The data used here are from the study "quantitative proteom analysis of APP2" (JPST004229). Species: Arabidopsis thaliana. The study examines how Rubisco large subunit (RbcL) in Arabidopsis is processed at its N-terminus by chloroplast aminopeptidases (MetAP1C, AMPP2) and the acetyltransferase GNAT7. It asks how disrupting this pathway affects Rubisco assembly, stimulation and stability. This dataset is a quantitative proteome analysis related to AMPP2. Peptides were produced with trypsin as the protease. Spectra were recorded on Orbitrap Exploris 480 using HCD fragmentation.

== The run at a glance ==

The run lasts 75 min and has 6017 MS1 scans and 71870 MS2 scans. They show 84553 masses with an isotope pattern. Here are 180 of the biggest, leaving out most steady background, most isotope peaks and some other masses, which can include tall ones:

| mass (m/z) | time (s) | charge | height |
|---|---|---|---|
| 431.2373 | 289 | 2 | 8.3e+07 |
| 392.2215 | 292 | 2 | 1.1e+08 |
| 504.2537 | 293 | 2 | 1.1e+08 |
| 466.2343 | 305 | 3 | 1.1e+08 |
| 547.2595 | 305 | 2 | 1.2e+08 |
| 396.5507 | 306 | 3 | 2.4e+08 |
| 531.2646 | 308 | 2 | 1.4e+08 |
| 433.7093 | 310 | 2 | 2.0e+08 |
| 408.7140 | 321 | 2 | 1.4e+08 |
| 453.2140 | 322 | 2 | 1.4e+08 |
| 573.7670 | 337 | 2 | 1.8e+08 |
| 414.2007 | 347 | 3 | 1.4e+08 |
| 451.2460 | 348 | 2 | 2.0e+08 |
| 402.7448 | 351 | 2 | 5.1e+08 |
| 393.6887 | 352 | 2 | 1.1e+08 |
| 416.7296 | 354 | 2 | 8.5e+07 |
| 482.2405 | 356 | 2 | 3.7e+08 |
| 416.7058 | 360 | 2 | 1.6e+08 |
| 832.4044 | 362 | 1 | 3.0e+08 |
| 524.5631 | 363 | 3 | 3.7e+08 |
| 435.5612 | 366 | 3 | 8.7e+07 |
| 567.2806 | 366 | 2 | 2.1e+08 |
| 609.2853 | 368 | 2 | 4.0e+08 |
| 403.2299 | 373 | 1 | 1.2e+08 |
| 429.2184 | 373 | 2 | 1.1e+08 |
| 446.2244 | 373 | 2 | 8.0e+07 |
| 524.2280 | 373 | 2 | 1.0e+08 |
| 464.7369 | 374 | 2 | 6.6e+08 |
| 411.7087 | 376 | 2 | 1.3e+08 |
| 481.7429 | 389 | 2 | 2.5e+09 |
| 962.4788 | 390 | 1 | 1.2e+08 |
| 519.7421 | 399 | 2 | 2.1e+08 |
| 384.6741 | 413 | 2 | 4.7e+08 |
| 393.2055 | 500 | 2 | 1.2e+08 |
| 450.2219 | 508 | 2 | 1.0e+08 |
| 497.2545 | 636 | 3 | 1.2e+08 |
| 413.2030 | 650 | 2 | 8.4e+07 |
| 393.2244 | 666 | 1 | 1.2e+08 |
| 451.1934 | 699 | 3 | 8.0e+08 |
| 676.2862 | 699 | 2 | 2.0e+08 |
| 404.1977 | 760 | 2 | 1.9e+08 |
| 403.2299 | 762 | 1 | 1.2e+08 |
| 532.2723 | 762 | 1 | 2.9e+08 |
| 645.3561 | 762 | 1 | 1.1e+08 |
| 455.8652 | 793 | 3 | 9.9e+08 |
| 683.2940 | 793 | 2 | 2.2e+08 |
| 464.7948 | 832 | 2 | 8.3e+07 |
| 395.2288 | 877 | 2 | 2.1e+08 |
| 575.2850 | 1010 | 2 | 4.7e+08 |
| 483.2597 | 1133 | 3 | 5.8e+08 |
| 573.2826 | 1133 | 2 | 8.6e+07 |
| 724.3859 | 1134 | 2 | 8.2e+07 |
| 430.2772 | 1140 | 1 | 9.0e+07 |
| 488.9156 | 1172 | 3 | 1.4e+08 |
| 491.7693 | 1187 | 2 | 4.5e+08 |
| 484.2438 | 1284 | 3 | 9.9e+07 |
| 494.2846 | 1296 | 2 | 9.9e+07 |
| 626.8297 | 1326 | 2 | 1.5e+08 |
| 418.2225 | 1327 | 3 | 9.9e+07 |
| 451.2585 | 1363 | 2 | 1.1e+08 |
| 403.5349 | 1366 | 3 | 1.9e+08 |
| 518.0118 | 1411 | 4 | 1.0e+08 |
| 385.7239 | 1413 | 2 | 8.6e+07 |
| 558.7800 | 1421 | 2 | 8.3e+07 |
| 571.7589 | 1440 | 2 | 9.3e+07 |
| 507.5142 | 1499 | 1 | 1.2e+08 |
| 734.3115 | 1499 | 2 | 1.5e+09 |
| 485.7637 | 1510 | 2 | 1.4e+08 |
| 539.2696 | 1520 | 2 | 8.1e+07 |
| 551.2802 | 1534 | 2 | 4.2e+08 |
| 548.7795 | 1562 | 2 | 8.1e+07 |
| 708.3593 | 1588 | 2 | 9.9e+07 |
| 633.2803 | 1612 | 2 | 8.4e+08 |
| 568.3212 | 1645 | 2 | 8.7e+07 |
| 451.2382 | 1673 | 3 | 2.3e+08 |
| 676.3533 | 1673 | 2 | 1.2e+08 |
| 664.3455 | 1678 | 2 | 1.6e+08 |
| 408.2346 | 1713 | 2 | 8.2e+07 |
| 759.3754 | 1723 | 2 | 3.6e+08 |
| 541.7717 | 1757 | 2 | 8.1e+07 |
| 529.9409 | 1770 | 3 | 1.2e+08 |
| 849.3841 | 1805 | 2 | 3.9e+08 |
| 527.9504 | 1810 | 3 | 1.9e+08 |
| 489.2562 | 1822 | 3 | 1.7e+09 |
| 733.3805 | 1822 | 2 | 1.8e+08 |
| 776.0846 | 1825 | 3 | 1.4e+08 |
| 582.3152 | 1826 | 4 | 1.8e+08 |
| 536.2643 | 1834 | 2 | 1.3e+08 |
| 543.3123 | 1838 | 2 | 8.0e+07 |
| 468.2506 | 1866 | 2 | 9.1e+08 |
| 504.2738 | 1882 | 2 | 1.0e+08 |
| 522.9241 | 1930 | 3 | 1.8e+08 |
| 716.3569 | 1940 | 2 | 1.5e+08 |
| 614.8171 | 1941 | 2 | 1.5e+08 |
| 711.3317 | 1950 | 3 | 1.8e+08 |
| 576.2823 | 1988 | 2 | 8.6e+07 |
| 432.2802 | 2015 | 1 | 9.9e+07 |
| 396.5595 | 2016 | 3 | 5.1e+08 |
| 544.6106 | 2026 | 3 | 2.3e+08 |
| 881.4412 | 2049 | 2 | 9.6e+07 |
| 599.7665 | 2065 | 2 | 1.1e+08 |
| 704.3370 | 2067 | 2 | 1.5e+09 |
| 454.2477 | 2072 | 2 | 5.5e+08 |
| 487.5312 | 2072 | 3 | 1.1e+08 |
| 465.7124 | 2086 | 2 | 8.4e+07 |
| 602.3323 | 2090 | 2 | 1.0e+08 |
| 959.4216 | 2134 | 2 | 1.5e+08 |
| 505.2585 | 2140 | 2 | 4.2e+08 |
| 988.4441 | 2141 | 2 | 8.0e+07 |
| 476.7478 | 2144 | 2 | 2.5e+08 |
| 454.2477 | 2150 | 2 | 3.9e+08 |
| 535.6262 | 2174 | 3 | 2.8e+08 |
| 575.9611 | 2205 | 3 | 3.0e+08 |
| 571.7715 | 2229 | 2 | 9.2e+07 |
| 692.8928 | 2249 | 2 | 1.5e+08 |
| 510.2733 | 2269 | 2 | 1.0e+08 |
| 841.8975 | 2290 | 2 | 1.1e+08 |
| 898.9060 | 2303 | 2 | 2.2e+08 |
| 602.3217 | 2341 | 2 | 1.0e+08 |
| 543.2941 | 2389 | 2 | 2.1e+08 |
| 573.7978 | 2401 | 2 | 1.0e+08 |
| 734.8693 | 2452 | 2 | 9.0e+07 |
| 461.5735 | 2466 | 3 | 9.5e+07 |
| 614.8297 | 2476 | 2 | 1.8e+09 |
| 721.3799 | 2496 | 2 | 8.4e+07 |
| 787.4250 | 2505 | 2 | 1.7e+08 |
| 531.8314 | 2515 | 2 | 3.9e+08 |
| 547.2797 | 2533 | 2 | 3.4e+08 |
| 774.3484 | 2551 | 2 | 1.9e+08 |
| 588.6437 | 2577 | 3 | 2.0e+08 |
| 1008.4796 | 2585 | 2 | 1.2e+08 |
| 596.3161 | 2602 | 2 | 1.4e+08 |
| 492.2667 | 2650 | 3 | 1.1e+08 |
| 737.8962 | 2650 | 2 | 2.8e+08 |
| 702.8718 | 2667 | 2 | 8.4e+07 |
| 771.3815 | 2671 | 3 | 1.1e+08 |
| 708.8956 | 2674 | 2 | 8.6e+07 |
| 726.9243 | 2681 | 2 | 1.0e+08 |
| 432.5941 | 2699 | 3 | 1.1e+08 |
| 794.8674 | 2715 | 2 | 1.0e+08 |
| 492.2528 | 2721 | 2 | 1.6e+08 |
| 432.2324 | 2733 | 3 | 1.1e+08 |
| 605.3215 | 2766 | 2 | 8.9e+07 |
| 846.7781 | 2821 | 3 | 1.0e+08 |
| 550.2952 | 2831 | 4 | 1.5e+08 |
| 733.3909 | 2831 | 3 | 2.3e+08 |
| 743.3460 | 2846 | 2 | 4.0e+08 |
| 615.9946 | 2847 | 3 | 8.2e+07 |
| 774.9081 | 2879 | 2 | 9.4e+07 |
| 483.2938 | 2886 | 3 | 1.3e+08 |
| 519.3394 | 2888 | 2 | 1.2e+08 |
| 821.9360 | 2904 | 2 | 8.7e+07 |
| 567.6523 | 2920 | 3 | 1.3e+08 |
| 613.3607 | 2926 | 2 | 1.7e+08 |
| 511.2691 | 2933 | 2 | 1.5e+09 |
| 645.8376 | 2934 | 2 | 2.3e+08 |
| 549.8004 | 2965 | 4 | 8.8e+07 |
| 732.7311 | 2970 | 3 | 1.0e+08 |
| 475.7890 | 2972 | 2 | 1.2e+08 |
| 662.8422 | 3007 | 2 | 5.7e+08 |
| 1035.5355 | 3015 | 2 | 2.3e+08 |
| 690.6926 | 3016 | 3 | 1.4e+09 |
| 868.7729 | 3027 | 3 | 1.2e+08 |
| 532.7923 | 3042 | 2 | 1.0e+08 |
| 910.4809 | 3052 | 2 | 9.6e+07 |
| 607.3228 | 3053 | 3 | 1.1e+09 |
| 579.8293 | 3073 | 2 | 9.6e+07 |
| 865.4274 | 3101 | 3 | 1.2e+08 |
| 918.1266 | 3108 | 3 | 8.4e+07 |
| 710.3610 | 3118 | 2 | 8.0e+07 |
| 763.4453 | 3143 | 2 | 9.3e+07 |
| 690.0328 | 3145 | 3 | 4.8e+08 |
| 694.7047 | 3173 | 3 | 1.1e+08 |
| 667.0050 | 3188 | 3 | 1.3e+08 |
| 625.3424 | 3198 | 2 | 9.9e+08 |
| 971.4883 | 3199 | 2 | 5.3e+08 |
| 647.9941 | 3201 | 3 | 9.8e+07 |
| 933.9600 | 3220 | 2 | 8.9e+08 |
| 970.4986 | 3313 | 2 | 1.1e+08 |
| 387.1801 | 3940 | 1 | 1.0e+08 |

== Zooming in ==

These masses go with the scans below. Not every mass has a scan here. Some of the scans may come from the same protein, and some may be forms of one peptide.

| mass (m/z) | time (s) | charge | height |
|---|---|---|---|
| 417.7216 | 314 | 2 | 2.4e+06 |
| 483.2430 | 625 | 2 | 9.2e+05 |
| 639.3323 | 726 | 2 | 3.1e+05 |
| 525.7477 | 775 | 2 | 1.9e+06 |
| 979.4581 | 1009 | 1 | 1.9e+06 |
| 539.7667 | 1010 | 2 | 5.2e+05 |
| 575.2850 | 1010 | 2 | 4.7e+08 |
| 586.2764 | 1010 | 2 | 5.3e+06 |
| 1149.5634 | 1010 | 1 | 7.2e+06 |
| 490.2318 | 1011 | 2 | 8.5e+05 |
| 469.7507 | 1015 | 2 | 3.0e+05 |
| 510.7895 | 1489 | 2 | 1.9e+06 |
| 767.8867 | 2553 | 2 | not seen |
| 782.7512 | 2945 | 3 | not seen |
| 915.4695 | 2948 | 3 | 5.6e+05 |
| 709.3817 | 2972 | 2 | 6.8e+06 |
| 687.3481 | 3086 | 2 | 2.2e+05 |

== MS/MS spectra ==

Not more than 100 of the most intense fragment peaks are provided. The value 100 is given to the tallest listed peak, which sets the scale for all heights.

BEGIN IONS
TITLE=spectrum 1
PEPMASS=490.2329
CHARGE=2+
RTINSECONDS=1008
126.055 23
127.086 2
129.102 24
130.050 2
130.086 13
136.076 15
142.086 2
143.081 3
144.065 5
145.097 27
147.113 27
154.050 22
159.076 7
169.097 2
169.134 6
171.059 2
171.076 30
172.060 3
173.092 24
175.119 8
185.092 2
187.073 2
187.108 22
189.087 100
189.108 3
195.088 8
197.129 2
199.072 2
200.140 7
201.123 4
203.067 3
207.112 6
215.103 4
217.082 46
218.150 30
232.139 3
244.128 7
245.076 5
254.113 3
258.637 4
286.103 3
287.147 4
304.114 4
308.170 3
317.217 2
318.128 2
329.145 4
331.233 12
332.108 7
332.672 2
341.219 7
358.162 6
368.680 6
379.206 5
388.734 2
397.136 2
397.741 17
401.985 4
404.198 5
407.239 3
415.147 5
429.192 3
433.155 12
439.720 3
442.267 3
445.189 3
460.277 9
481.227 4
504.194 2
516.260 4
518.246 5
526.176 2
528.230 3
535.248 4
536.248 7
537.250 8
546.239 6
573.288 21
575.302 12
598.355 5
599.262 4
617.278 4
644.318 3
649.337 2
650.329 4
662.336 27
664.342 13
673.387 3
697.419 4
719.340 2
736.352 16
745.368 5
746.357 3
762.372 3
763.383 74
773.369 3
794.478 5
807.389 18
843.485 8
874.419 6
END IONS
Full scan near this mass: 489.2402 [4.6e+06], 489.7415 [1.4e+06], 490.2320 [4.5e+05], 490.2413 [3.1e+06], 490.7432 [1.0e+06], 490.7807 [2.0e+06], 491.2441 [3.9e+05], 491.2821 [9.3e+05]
Peak assignments: {"y1-H2O+": 129.102, "y1-NH3+": 130.086, "y1+": 147.113, "a2+": 189.087, "b2-H2O+": 199.072, "y2-H2O+": 200.140, "y2-NH3+": 201.123, "int SD": 203.067, "b2+": 217.082, "y2+": 218.150, "int DE": 245.076, "int TSD-H2O": 286.103, "int TSD": 304.114, "b3+": 318.128, "y3+": 331.233, "int SDE": 332.108, "int DEL": 358.162, "int ETSD": 433.155, "y4-H2O+": 442.267, "int SDEL": 445.189, "y4+": 460.277, "prec-H2O++": 481.227, "y5+": 575.302, "y6+": 662.336, "y7-H2O+": 745.368, "y7-NH3+": 746.357, "y7+": 763.383, "y8-H2O+": 874.419}
Peptide: SETSDELAK
Est. probability: 99%
Runners-up: nothing close
Protein: Chlorophyll a-b binding protein CP26, chloroplastic (LHCB5, Q9XF89)

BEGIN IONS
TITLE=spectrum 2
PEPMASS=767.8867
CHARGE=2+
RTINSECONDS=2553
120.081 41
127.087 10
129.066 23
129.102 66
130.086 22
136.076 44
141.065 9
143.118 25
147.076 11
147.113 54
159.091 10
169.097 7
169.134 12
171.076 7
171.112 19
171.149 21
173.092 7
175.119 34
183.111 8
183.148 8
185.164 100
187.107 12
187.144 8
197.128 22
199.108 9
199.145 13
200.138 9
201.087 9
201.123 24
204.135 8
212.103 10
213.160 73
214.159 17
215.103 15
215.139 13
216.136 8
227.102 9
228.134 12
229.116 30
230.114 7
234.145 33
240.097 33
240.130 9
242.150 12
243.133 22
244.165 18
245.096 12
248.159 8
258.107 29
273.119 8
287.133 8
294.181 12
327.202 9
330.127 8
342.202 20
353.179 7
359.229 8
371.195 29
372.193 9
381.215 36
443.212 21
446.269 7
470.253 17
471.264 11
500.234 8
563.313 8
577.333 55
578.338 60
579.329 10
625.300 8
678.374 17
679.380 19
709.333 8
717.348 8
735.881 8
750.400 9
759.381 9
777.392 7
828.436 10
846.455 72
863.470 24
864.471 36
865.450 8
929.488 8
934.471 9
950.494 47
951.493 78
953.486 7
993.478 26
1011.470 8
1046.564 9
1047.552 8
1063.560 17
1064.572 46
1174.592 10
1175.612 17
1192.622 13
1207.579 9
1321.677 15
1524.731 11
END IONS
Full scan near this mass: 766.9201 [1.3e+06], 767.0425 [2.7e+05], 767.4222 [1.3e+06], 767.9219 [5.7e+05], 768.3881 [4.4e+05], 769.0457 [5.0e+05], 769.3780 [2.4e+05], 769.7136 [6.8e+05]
Peak assignments: {"y1-H2O+": 129.102, "y1-NH3+": 130.086, "y1+": 147.113, "a2+": 201.123, "y2-H2O+": 216.136, "b2+": 229.116, "y2+": 234.145, "b4+": 443.212, "y5+": 563.313, "prec-CH4SO++": 735.881, "prec-NH3++": 759.381, "y8-H2O+": 828.436, "y8+": 846.455, "y9-CH4SO+": 929.488, "y9+": 993.478, "y11+": 1207.579}
Peptide: LDVDVM[Oxidation]PSVSEISK
Est. probability: 99%
Runners-up: nothing close
Protein: HIPL2 protein (HIPL2, Q94F08)
Another precursor seems to contribute: VLEQLSGQTPVFSK (2+), giving b2+ 213.160, b3+ 342.202, y3+ 381.215, y5+ 577.333, y9+ 950.494

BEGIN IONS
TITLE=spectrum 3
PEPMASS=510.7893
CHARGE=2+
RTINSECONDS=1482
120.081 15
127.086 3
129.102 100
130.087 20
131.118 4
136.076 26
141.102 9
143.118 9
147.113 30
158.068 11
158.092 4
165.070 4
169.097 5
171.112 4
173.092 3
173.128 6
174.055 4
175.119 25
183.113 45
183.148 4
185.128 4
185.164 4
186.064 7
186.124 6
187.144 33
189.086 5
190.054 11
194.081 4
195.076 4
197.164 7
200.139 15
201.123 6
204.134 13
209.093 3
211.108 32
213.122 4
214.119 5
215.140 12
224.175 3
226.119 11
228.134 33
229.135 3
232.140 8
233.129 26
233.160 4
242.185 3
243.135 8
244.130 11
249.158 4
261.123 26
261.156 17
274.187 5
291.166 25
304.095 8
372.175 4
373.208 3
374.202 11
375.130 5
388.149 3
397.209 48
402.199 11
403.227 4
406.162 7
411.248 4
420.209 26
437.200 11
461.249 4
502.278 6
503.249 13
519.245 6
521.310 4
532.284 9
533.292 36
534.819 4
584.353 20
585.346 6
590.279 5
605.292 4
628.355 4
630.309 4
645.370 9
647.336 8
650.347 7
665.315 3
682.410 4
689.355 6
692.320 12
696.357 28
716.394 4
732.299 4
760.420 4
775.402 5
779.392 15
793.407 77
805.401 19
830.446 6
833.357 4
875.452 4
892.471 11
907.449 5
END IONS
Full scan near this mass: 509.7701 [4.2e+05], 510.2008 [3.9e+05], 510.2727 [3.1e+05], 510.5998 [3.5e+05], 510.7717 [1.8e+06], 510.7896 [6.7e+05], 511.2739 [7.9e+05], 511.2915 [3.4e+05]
Peak assignments: {"immonium F": 120.081, "y1-H2O+": 129.102, "y1-NH3+": 130.087, "y1+": 147.113, "b2-H2O+": 224.175, "b2+": 242.185, "y2-NH3+": 244.130, "y2+": 261.156, "prec-NH3++": 502.278, "y4+": 521.310, "b5-NH3+": 630.309, "b5+": 647.336, "y5+": 650.347, "b6+": 760.420, "y6+": 779.392, "y7-NH3+": 875.452, "y7+": 892.471}
Peptide: KLEEFINK
Est. probability: 90%
Runners-up: nothing close
Protein: Probable carboxylesterase 7 (CXE7, Q9ZQ91)
Another precursor seems to contribute: LNPYIESGK (2+), giving y2+ 204.134, b2+ 228.134, y3+ 291.166, y4+ 420.209, y5+ 533.292, y6+ 696.357, y7+ 793.407, y8+ 907.449

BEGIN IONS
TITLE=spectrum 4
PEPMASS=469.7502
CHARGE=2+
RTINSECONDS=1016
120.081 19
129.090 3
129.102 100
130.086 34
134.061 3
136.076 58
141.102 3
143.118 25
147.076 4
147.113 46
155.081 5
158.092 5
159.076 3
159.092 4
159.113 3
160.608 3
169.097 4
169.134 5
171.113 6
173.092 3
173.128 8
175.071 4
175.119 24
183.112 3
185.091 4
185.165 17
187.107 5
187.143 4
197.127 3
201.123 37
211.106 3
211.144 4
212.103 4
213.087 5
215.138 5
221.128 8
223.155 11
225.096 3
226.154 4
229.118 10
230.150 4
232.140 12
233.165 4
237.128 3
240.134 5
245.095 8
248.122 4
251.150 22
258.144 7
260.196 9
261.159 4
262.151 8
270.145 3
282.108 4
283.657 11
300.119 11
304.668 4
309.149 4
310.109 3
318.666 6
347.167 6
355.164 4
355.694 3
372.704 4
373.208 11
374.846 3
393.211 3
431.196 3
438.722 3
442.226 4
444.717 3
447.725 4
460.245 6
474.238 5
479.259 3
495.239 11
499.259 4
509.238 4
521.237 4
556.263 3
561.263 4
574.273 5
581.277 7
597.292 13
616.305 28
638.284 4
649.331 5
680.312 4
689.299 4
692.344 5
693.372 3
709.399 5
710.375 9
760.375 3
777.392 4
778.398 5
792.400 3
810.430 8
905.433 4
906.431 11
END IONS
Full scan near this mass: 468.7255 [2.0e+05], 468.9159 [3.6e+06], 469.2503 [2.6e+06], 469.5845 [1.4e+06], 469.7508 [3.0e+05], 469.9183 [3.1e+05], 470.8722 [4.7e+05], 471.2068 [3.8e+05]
Peak assignments: {"y1-H2O+": 129.102, "y1-NH3+": 130.086, "y1+": 147.113, "a2+": 201.123, "b2-H2O+": 211.106, "b2+": 229.118, "b4++": 240.134, "y2-H2O+": 258.144, "y6++": 355.694, "y3+": 373.208, "y4-H2O+": 442.226, "y4+": 460.245, "b4+": 479.259, "y5+": 597.292, "y6+": 710.375, "b7+": 792.400}
Peptide: DIIHSPEK
Est. probability: 95%
Runners-up: nothing close
Protein: Probable carboxylesterase 7 (CXE7, Q9ZQ91)

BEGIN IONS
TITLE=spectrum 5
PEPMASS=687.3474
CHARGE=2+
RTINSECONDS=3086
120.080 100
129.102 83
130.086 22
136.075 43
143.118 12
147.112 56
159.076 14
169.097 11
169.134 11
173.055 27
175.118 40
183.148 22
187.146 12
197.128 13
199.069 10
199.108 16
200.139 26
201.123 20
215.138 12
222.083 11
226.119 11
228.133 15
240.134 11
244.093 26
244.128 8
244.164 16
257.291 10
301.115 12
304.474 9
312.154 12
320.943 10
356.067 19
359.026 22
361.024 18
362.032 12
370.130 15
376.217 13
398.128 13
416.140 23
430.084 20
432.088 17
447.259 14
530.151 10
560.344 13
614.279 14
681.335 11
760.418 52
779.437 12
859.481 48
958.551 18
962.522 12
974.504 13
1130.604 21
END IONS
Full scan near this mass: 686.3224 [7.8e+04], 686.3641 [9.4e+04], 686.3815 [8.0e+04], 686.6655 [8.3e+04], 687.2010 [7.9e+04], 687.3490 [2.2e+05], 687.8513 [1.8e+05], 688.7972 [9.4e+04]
Peak assignments: {"y1-H2O+": 129.102, "y1-NH3+": 130.086, "y1+": 147.112, "b2+": 173.055, "y2-H2O+": 200.139, "y2-NH3+": 201.123, "b3+": 244.093, "b4+": 301.115, "y4+": 376.217, "b5-H2O+": 398.128, "b5+": 416.140, "y5+": 447.259, "y6+": 560.344, "b7+": 614.279, "y8+": 760.418, "y9+": 859.481, "y10+": 958.551, "y12+": 1130.604}
Peptide: N[Deamidated]GAGDVVAELASAAK
Est. probability: 98%
Runners-up: nothing close
Protein: Alpha-L-fucosidase 1 (FUC1, Q8GW72)

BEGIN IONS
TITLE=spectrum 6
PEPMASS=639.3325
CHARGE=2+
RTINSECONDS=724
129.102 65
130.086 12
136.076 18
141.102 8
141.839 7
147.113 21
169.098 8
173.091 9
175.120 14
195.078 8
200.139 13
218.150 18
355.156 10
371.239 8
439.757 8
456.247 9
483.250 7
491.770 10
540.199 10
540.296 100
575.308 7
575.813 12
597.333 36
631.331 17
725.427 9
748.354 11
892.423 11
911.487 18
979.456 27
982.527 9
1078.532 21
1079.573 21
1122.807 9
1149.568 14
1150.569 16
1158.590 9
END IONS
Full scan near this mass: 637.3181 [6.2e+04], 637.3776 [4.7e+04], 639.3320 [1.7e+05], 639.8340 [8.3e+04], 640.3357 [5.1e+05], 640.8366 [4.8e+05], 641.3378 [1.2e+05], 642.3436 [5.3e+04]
Against scan 1, this peptide measures about 298.20 Da heavier. Recurring here: that scan's y1+, y2+ and y5+.
Peak assignments: {"y1-H2O+": 129.102, "y1-NH3+": 130.086, "y1+": 147.113, "b2+": 200.139, "y2+": 218.150, "y5+": 575.308, "y8+": 892.423, "y9+": 979.456, "y10+": 1078.532, "y11+": 1149.568, "y11+ isotope": 1150.569}
Peptide: KAVSETSDELAK
Est. probability: 99%
Runners-up: nothing close
Protein: Chlorophyll a-b binding protein CP26, chloroplastic (LHCB5, Q9XF89)

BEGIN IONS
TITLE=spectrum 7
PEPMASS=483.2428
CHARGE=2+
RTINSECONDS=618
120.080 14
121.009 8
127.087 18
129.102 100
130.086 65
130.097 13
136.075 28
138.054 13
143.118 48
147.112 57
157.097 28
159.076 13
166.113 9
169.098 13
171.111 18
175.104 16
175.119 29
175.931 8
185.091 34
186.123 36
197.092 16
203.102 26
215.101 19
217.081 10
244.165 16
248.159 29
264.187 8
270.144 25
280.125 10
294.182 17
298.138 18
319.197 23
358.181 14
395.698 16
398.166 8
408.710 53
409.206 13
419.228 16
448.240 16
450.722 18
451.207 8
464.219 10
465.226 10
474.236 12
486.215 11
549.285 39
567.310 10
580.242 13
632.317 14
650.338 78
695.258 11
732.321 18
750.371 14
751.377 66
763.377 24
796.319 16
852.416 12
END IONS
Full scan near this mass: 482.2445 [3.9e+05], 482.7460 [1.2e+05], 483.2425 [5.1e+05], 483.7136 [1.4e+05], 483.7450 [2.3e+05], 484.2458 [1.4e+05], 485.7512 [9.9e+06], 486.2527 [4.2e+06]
Peak assignments: {"y1-H2O+": 129.102, "y1-NH3+": 130.086, "y1+": 147.112, "b2-H2O+": 197.092, "b2+": 215.101, "y2+": 248.159, "b3-H2O+": 298.138, "y3+": 319.197, "y4+": 448.240, "prec-H2O++": 474.236, "y5+": 549.285, "y6-H2O+": 632.317, "y6+": 650.338, "y7+": 751.377, "y8+": 852.416}
Peptide: [Acetyl]-ATTTTEATK
Est. probability: 99%
Runners-up: nothing close
Protein: Caffeoyl-CoA O-methyltransferase 1 (CCOAOMT1, O49499)

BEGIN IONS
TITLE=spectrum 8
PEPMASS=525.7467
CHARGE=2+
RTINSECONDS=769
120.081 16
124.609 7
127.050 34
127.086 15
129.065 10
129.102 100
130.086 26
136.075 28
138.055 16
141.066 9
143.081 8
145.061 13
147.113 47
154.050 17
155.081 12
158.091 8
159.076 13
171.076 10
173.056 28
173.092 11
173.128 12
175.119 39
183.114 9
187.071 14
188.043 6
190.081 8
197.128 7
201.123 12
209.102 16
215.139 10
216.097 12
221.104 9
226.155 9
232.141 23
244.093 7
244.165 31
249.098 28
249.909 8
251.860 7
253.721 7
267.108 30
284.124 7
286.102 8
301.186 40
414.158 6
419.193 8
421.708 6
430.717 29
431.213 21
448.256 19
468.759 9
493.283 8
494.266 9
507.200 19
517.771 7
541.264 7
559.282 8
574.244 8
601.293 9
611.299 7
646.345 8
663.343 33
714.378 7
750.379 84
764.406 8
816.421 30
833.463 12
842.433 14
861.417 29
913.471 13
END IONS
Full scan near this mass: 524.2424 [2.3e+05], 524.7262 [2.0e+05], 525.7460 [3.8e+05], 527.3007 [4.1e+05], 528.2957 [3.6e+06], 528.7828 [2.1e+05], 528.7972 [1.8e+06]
Peak assignments: {"immonium F": 120.081, "y1-H2O+": 129.102, "y1-NH3+": 130.086, "a2+": 145.061, "y1+": 147.113, "b2+": 173.056, "y2-H2O+": 226.155, "y2+": 244.165, "y3+": 301.186, "y8-H2O++": 430.717, "y8-NH3++": 431.213, "y4+": 448.256, "y5-NH3+": 559.282, "y6+": 663.343, "y7+": 750.379, "y8-NH3+": 861.417}
Peptide: GDQSSQFGPK
Est. probability: 99%
Runners-up: nothing close
Protein: Alpha-L-fucosidase 1 (FUC1, Q8GW72)
Another precursor seems to contribute: HAQLPEEAR (2+), giving y1+ 175.119, b2+ 209.102, y5+ 601.293, y6+ 714.378, y7+ 842.433, y8+ 913.471

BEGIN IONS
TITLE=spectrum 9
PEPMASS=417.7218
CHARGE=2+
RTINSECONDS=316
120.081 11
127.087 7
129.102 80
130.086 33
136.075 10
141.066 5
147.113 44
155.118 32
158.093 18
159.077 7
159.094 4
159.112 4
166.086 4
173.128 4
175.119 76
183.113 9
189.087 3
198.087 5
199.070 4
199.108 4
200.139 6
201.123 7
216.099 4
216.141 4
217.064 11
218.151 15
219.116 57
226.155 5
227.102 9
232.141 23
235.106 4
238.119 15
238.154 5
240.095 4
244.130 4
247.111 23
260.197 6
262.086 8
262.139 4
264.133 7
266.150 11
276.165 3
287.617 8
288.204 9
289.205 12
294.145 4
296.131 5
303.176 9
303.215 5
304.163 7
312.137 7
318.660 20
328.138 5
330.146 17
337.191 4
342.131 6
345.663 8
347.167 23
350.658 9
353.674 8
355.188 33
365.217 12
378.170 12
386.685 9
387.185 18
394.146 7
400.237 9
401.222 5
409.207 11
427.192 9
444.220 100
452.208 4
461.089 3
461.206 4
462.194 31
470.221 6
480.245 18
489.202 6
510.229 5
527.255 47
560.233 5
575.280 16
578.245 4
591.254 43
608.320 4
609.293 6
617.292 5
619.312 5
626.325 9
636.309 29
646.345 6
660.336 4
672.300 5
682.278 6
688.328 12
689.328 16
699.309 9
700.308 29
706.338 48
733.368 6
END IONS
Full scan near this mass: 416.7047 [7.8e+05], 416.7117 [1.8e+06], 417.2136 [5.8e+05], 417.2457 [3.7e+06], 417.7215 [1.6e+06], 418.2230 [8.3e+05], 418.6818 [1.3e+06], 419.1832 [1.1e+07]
Peak assignments: {"immonium F": 120.081, "y1-H2O+": 129.102, "y1-NH3+": 130.086, "y1+": 147.113, "y2-H2O+": 200.139, "y2-NH3+": 201.123, "y2+": 218.151, "b2+": 226.155, "b4-NH3++": 227.102, "b3-H2O+": 337.191, "y6++": 353.674, "y3+": 365.217, "prec-NH3++": 409.207, "b4-H2O+": 452.208, "b4+": 470.221, "y4+": 480.245, "y5+": 609.293, "b5+": 617.292, "a6+": 660.336, "b6+": 688.328, "y6+": 706.338}
Peptide: KPEN[Deamidated]FAK
Est. probability: 99%
Runners-up: nothing close
Protein: Chlorophyll a-b binding protein CP26, chloroplastic (LHCB5, Q9XF89)

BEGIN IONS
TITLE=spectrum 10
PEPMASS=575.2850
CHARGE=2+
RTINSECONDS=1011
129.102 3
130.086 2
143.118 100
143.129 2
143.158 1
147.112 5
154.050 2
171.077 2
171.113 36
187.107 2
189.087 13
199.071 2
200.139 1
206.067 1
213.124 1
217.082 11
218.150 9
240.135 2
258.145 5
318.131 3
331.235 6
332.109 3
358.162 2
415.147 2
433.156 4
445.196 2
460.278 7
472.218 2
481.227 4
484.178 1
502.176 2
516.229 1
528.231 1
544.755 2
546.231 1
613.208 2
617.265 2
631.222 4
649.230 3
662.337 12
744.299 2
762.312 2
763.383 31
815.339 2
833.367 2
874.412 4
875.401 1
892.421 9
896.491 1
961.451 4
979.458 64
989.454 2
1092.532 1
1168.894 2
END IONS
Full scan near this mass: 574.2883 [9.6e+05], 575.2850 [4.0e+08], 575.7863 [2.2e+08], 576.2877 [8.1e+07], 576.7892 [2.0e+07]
Relative to scan 6, the neutral mass is about 128.10 Da lighter. Recurring here: scan 6's y1+, y2+, y8+ and y9+.
Peak assignments: {"y1-H2O+": 129.102, "y1-NH3+": 130.086, "a2+": 143.118, "y1+": 147.112, "int TS-H2O": 171.077, "b2+": 171.113, "int VS": 187.107, "int TS": 189.087, "int SE-H2O": 199.071, "y2-H2O+": 200.139, "int SE": 217.082, "y2+": 218.150, "b3-H2O+": 240.135, "b3+": 258.145, "int SET": 318.131, "y3+": 331.235, "int SDE": 332.109, "int DEL": 358.162, "int ETSD": 433.156, "int SDEL": 445.196, "y4+": 460.278, "y9-H2O++": 481.227, "y6+": 662.337, "y7+": 763.383, "y8-H2O+": 874.412, "y8-NH3+": 875.401, "y8+": 892.421, "y9-H2O+": 961.451, "y9+": 979.458}
Peptide: AVSETSDELAK
Est. probability: 99%
Runners-up: nothing close
Protein: Chlorophyll a-b binding protein CP26, chloroplastic (LHCB5, Q9XF89)

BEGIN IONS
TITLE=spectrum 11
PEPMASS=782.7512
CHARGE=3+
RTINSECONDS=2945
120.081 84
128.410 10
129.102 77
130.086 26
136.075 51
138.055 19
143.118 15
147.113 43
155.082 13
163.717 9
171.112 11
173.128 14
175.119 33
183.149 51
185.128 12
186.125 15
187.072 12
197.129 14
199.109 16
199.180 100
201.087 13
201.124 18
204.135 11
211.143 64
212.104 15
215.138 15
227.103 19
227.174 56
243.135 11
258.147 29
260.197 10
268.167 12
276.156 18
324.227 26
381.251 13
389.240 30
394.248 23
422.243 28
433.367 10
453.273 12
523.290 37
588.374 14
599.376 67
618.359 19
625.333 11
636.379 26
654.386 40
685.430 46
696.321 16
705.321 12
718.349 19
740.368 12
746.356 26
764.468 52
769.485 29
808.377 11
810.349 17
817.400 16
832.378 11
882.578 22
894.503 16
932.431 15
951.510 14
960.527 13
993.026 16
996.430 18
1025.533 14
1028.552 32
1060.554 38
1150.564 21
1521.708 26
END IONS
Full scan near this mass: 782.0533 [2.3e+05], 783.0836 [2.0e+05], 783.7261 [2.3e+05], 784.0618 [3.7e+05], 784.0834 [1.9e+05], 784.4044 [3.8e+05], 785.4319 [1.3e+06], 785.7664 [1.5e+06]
Peak assignments: {"y1-H2O+": 129.102, "y1-NH3+": 130.086, "immonium Y": 136.075, "y1+": 147.113, "a2+": 199.180, "b2+": 227.174, "y2-H2O+": 258.147, "int GLP": 268.167, "y2+": 276.156, "int LPI": 324.227, "b4-CH4SO+": 381.251, "y3+": 389.240, "int PIIE": 453.273, "y5+": 599.376, "y7+": 769.485, "y8+": 882.578, "y16++": 951.510, "y18++": 1060.554}
Peptide: ILAM[Oxidation]DVNRENYELGLPIIEK
Est. probability: 90%
Runners-up: nothing close
Protein: Caffeoyl-CoA O-methyltransferase 1 (CCOAOMT1, O49499)

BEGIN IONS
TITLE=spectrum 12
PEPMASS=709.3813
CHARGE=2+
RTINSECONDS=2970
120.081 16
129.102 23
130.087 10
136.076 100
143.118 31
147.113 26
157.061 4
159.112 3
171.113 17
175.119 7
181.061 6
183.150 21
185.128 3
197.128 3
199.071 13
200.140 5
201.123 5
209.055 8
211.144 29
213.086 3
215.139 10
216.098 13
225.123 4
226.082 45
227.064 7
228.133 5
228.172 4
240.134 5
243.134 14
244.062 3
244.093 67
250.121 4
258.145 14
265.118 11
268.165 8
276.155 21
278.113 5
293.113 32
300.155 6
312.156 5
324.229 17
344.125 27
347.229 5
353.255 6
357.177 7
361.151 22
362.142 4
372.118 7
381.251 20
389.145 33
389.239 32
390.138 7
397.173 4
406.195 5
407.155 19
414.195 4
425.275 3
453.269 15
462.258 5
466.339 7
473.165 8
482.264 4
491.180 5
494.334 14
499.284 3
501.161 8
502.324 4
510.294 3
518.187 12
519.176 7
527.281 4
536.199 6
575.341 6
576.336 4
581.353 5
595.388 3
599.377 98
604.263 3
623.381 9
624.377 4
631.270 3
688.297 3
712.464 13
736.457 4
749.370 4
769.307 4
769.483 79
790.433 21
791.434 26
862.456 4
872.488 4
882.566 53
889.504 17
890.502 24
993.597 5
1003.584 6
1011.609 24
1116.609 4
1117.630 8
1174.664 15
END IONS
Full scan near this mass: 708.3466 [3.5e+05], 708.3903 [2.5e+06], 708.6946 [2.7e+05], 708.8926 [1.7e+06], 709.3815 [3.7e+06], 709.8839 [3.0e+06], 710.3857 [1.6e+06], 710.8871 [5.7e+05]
Relative to scan 11, the neutral mass is about 928.48 Da lighter. Recurring here: that scan's y1+, y2+, y3+, y5+, y7+ and y8+.
Peak assignments: {"y1-H2O+": 129.102, "y1-NH3+": 130.087, "immonium Y": 136.076, "y1+": 147.113, "int LP-CO": 183.150, "int LP": 211.144, "int EL-CO": 215.139, "a2+": 216.098, "int EL-H2O": 225.123, "b2-H2O+": 226.082, "b2-NH3+": 227.064, "int EL": 243.134, "b2+": 244.093, "int NY-CO": 250.121, "y2-H2O+": 258.145, "int YE-CO": 265.118, "int GLP": 268.165, "y2+": 276.155, "int NY": 278.113, "int YE": 293.113, "int LPI": 324.229, "int LGLP": 381.251, "b3-H2O+": 389.145, "y3+": 389.239, "int YEL": 406.195, "b3+": 407.155, "int PIIE": 453.269, "y4+": 502.324, "b4-H2O+": 518.187, "b4-NH3+": 519.176, "b4+": 536.199, "y5+": 599.377, "b5-H2O+": 631.270, "b6-H2O+": 688.297, "y6+": 712.464, "y7+": 769.483, "y8+": 882.566, "y9-H2O+": 993.597, "y9+": 1011.609, "y10+": 1174.664}
Peptide: ENYELGLPIIEK
Est. probability: 99%
Runners-up: nothing close
Protein: Caffeoyl-CoA O-methyltransferase 1 (CCOAOMT1, O49499)
Another precursor seems to contribute: GLENLVSQIDTVK (2+), giving b2+ 171.113, b3+ 300.155, y3+ 347.229, y4+ 462.258, b5+ 527.281, y5+ 575.341, y7+ 790.433, y8+ 889.504

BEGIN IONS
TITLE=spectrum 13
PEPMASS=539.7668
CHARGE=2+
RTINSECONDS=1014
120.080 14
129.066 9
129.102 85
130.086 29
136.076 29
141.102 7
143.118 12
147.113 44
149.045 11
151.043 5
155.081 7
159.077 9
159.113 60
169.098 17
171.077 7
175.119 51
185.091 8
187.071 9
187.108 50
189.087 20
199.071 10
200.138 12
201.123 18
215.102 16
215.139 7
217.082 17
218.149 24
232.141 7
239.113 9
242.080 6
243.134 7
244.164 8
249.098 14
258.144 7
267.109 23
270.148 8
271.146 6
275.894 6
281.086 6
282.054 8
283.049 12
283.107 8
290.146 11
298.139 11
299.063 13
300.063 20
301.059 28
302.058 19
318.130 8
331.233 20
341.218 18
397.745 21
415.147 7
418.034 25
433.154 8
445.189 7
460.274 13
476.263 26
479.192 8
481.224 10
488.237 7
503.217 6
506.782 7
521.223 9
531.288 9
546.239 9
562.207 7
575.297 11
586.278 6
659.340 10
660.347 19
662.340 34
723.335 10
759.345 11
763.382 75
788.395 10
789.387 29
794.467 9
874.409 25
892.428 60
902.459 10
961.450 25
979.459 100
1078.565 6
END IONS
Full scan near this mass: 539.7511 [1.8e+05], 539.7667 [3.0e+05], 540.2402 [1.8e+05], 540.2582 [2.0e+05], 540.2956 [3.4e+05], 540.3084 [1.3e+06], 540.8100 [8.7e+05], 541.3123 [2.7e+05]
Compared with scan 10, this peptide measures about 71.04 Da lighter. The two peak together, so the shorter may have broken off the longer in the ion source. Shared peaks include scan 10's y1+, y2+, y3+, y4+, y6+, y7+, y8+ and y9+. Moved by the same mass: scan 10's b3+ to 187.108 (b2+ here).
Peak assignments: {"y1-H2O+": 129.102, "y1-NH3+": 130.086, "y1+": 147.113, "a2+": 159.113, "b2-H2O+": 169.098, "int TS-H2O": 171.077, "b2+": 187.108, "int TS": 189.087, "int SE-H2O": 199.071, "y2-H2O+": 200.138, "y2-NH3+": 201.123, "int EL-CO": 215.139, "int SE": 217.082, "y2+": 218.149, "int EL": 243.134, "b3-H2O+": 298.139, "int SET": 318.130, "y3+": 331.233, "int ETSD": 433.154, "int SDEL": 445.189, "y4+": 460.274, "y9-H2O++": 481.224, "y5+": 575.297, "y6+": 662.340, "y7+": 763.382, "y8-H2O+": 874.409, "y8+": 892.428, "y9-H2O+": 961.450, "y9+": 979.459}
Peptide: VSETSDELAK
Est. probability: 99%
Runners-up: nothing close
Protein: Chlorophyll a-b binding protein CP26, chloroplastic (LHCB5, Q9XF89)

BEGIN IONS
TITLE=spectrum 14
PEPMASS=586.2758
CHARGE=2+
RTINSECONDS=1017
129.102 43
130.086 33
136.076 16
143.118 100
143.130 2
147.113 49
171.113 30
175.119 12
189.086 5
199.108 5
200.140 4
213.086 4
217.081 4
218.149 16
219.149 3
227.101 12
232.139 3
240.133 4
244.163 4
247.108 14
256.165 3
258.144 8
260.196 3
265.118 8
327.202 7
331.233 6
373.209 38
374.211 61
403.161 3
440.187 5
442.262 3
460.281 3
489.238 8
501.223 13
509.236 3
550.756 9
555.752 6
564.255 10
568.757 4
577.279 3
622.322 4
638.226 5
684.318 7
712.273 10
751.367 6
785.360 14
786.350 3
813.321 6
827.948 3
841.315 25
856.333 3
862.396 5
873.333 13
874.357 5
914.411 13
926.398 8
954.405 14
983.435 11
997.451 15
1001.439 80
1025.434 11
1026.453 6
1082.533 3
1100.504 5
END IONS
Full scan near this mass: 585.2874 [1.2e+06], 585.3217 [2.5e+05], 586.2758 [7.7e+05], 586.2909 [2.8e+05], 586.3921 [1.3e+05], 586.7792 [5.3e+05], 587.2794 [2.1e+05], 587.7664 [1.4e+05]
Against scan 10, the neutral mass is about 21.98 Da heavier. Shared peaks include scan 10's b2+, b3+, y1+, y2+, y3+ and y4+. Moved by the same mass: that scan's y6+ to 684.318, y7+ to 785.360, y8+ to 914.411, y9+ to 1001.439.
Peak assignments: {"y1-H2O+": 129.102, "y1-NH3+": 130.086, "a2+": 143.118, "y1+": 147.113, "b2+": 171.113, "int TS": 189.086, "y2-H2O+": 200.140, "int SE": 217.081, "y2+": 218.149, "b3-H2O+": 240.133, "b3+": 258.144, "y3+": 331.233, "y4-H2O+": 442.262, "y4+": 460.281, "y9++": 501.223, "y10++": 550.756, "y6+": 684.318, "b7+": 712.273, "y7+": 785.360, "a8+": 813.321, "b8+": 841.315, "y8+": 914.411, "b9+": 954.405, "y9-H2O+": 983.435, "y9+": 1001.439, "b10+": 1025.434, "y10+": 1100.504}
Peptide: AVSETSDELAK, carrying a sodium ion in place of a proton (+21.982 Da) at an undetermined site
Est. probability: 90%
Runners-up: nothing close
Protein: Chlorophyll a-b binding protein CP26, chloroplastic (LHCB5, Q9XF89)

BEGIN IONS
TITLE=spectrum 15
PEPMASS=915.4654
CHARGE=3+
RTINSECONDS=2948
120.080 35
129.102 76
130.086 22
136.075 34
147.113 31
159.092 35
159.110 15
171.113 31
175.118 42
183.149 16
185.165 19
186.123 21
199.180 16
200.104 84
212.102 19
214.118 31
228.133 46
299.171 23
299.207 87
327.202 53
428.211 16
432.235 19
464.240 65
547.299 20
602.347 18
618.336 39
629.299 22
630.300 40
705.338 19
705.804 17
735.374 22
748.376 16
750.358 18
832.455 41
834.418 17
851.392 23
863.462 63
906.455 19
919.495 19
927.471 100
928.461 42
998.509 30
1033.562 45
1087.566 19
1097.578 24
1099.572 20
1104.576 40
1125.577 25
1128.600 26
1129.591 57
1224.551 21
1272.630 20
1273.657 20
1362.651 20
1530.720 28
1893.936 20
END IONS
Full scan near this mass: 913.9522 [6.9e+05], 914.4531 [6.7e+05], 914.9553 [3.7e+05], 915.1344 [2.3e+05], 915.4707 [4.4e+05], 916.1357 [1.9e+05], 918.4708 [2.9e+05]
Peak assignments: {"y1-H2O+": 129.102, "y1-NH3+": 130.086, "immonium Y": 136.075, "y1+": 147.113, "immonium W": 159.092, "b2+": 171.113, "int GGV": 214.118, "b3+": 228.133, "a4+": 299.207, "b4+": 327.202, "y3-H2O+": 432.235, "y8++": 464.240, "y4+": 547.299, "y5+": 618.336, "y8+": 927.471, "y17++": 928.461, "y9+": 998.509, "y10+": 1097.578, "b12-NH3+": 1272.630, "b15-H2O+": 1530.720}
Peptide: IGGVIGYDNTLWN[Deamidated]GSVVAPPDAPM[Oxidation]RK
Est. probability: 50%
Runners-up: IGGVIGYDNTLWNGSVVAPPDAPM[Oxidation]RK picked at isotope +1 [35%]; IGGVIGYDN[Deamidated]TLWNGSVVAPPDAPM[Oxidation]RK [5%]
Deamidation and a 13C precursor both add about 1 Da.
Protein: Caffeoyl-CoA O-methyltransferase 1 (CCOAOMT1, O49499)

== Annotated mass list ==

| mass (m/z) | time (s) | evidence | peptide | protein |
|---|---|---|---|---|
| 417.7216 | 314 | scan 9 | KPEN[Deamidated]FAK | LHCB5 |
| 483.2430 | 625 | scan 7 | [Acetyl]-ATTTTEATK | CCOAOMT1 |
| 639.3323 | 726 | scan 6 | KAVSETSDELAK | LHCB5 |
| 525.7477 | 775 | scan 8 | GDQSSQFGPK | FUC1 |
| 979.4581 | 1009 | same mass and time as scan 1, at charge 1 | SETSDELAK | LHCB5 |
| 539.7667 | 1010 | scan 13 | VSETSDELAK | LHCB5 |
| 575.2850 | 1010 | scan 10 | AVSETSDELAK | LHCB5 |
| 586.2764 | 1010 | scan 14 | AVSETSDELAK + a sodium ion in place of a proton (+21.982 Da) (site open) | LHCB5 |
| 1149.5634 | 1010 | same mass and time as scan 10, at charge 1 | AVSETSDELAK | LHCB5 |
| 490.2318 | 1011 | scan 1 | SETSDELAK | LHCB5 |
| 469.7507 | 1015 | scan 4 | DIIHSPEK | CXE7 |
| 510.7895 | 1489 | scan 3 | KLEEFINK | CXE7 |
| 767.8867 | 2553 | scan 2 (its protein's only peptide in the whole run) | LDVDVM[Oxidation]PSVSEISK | HIPL2 (rests on one peptide) |
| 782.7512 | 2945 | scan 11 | ILAM[Oxidation]DVNRENYELGLPIIEK | CCOAOMT1 |
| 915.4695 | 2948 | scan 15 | IGGVIGYDNTLWN[Deamidated]GSVVAPPDAPM[Oxidation]RK (uncertain) | CCOAOMT1 |
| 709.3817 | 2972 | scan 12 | ENYELGLPIIEK | CCOAOMT1 |
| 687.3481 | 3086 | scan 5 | N[Deamidated]GAGDVVAELASAAK | FUC1 |

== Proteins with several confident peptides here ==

- Scans 1, 6, 9, 10, 13 and 14: 5 peptides of Chlorophyll a-b binding protein CP26, chloroplastic (LHCB5, Q9XF89). These scans cover residues 50-61 and 103-109 of its 280 residues.
- Scans 3 and 4: 2 peptides of Probable carboxylesterase 7 (CXE7, Q9ZQ91). These scans cover residues 44-51 and 305-312 of its 312 residues.
- Scans 5 and 8: 2 peptides of Alpha-L-fucosidase 1 (FUC1, Q8GW72). These scans cover residues 127-141 and 361-370 of its 506 residues.
- Scans 7, 11, 12 and 15: 4 peptides of Caffeoyl-CoA O-methyltransferase 1 (CCOAOMT1, O49499). These scans cover residues 2-10, 119-138 and 194-219 of its 259 residues.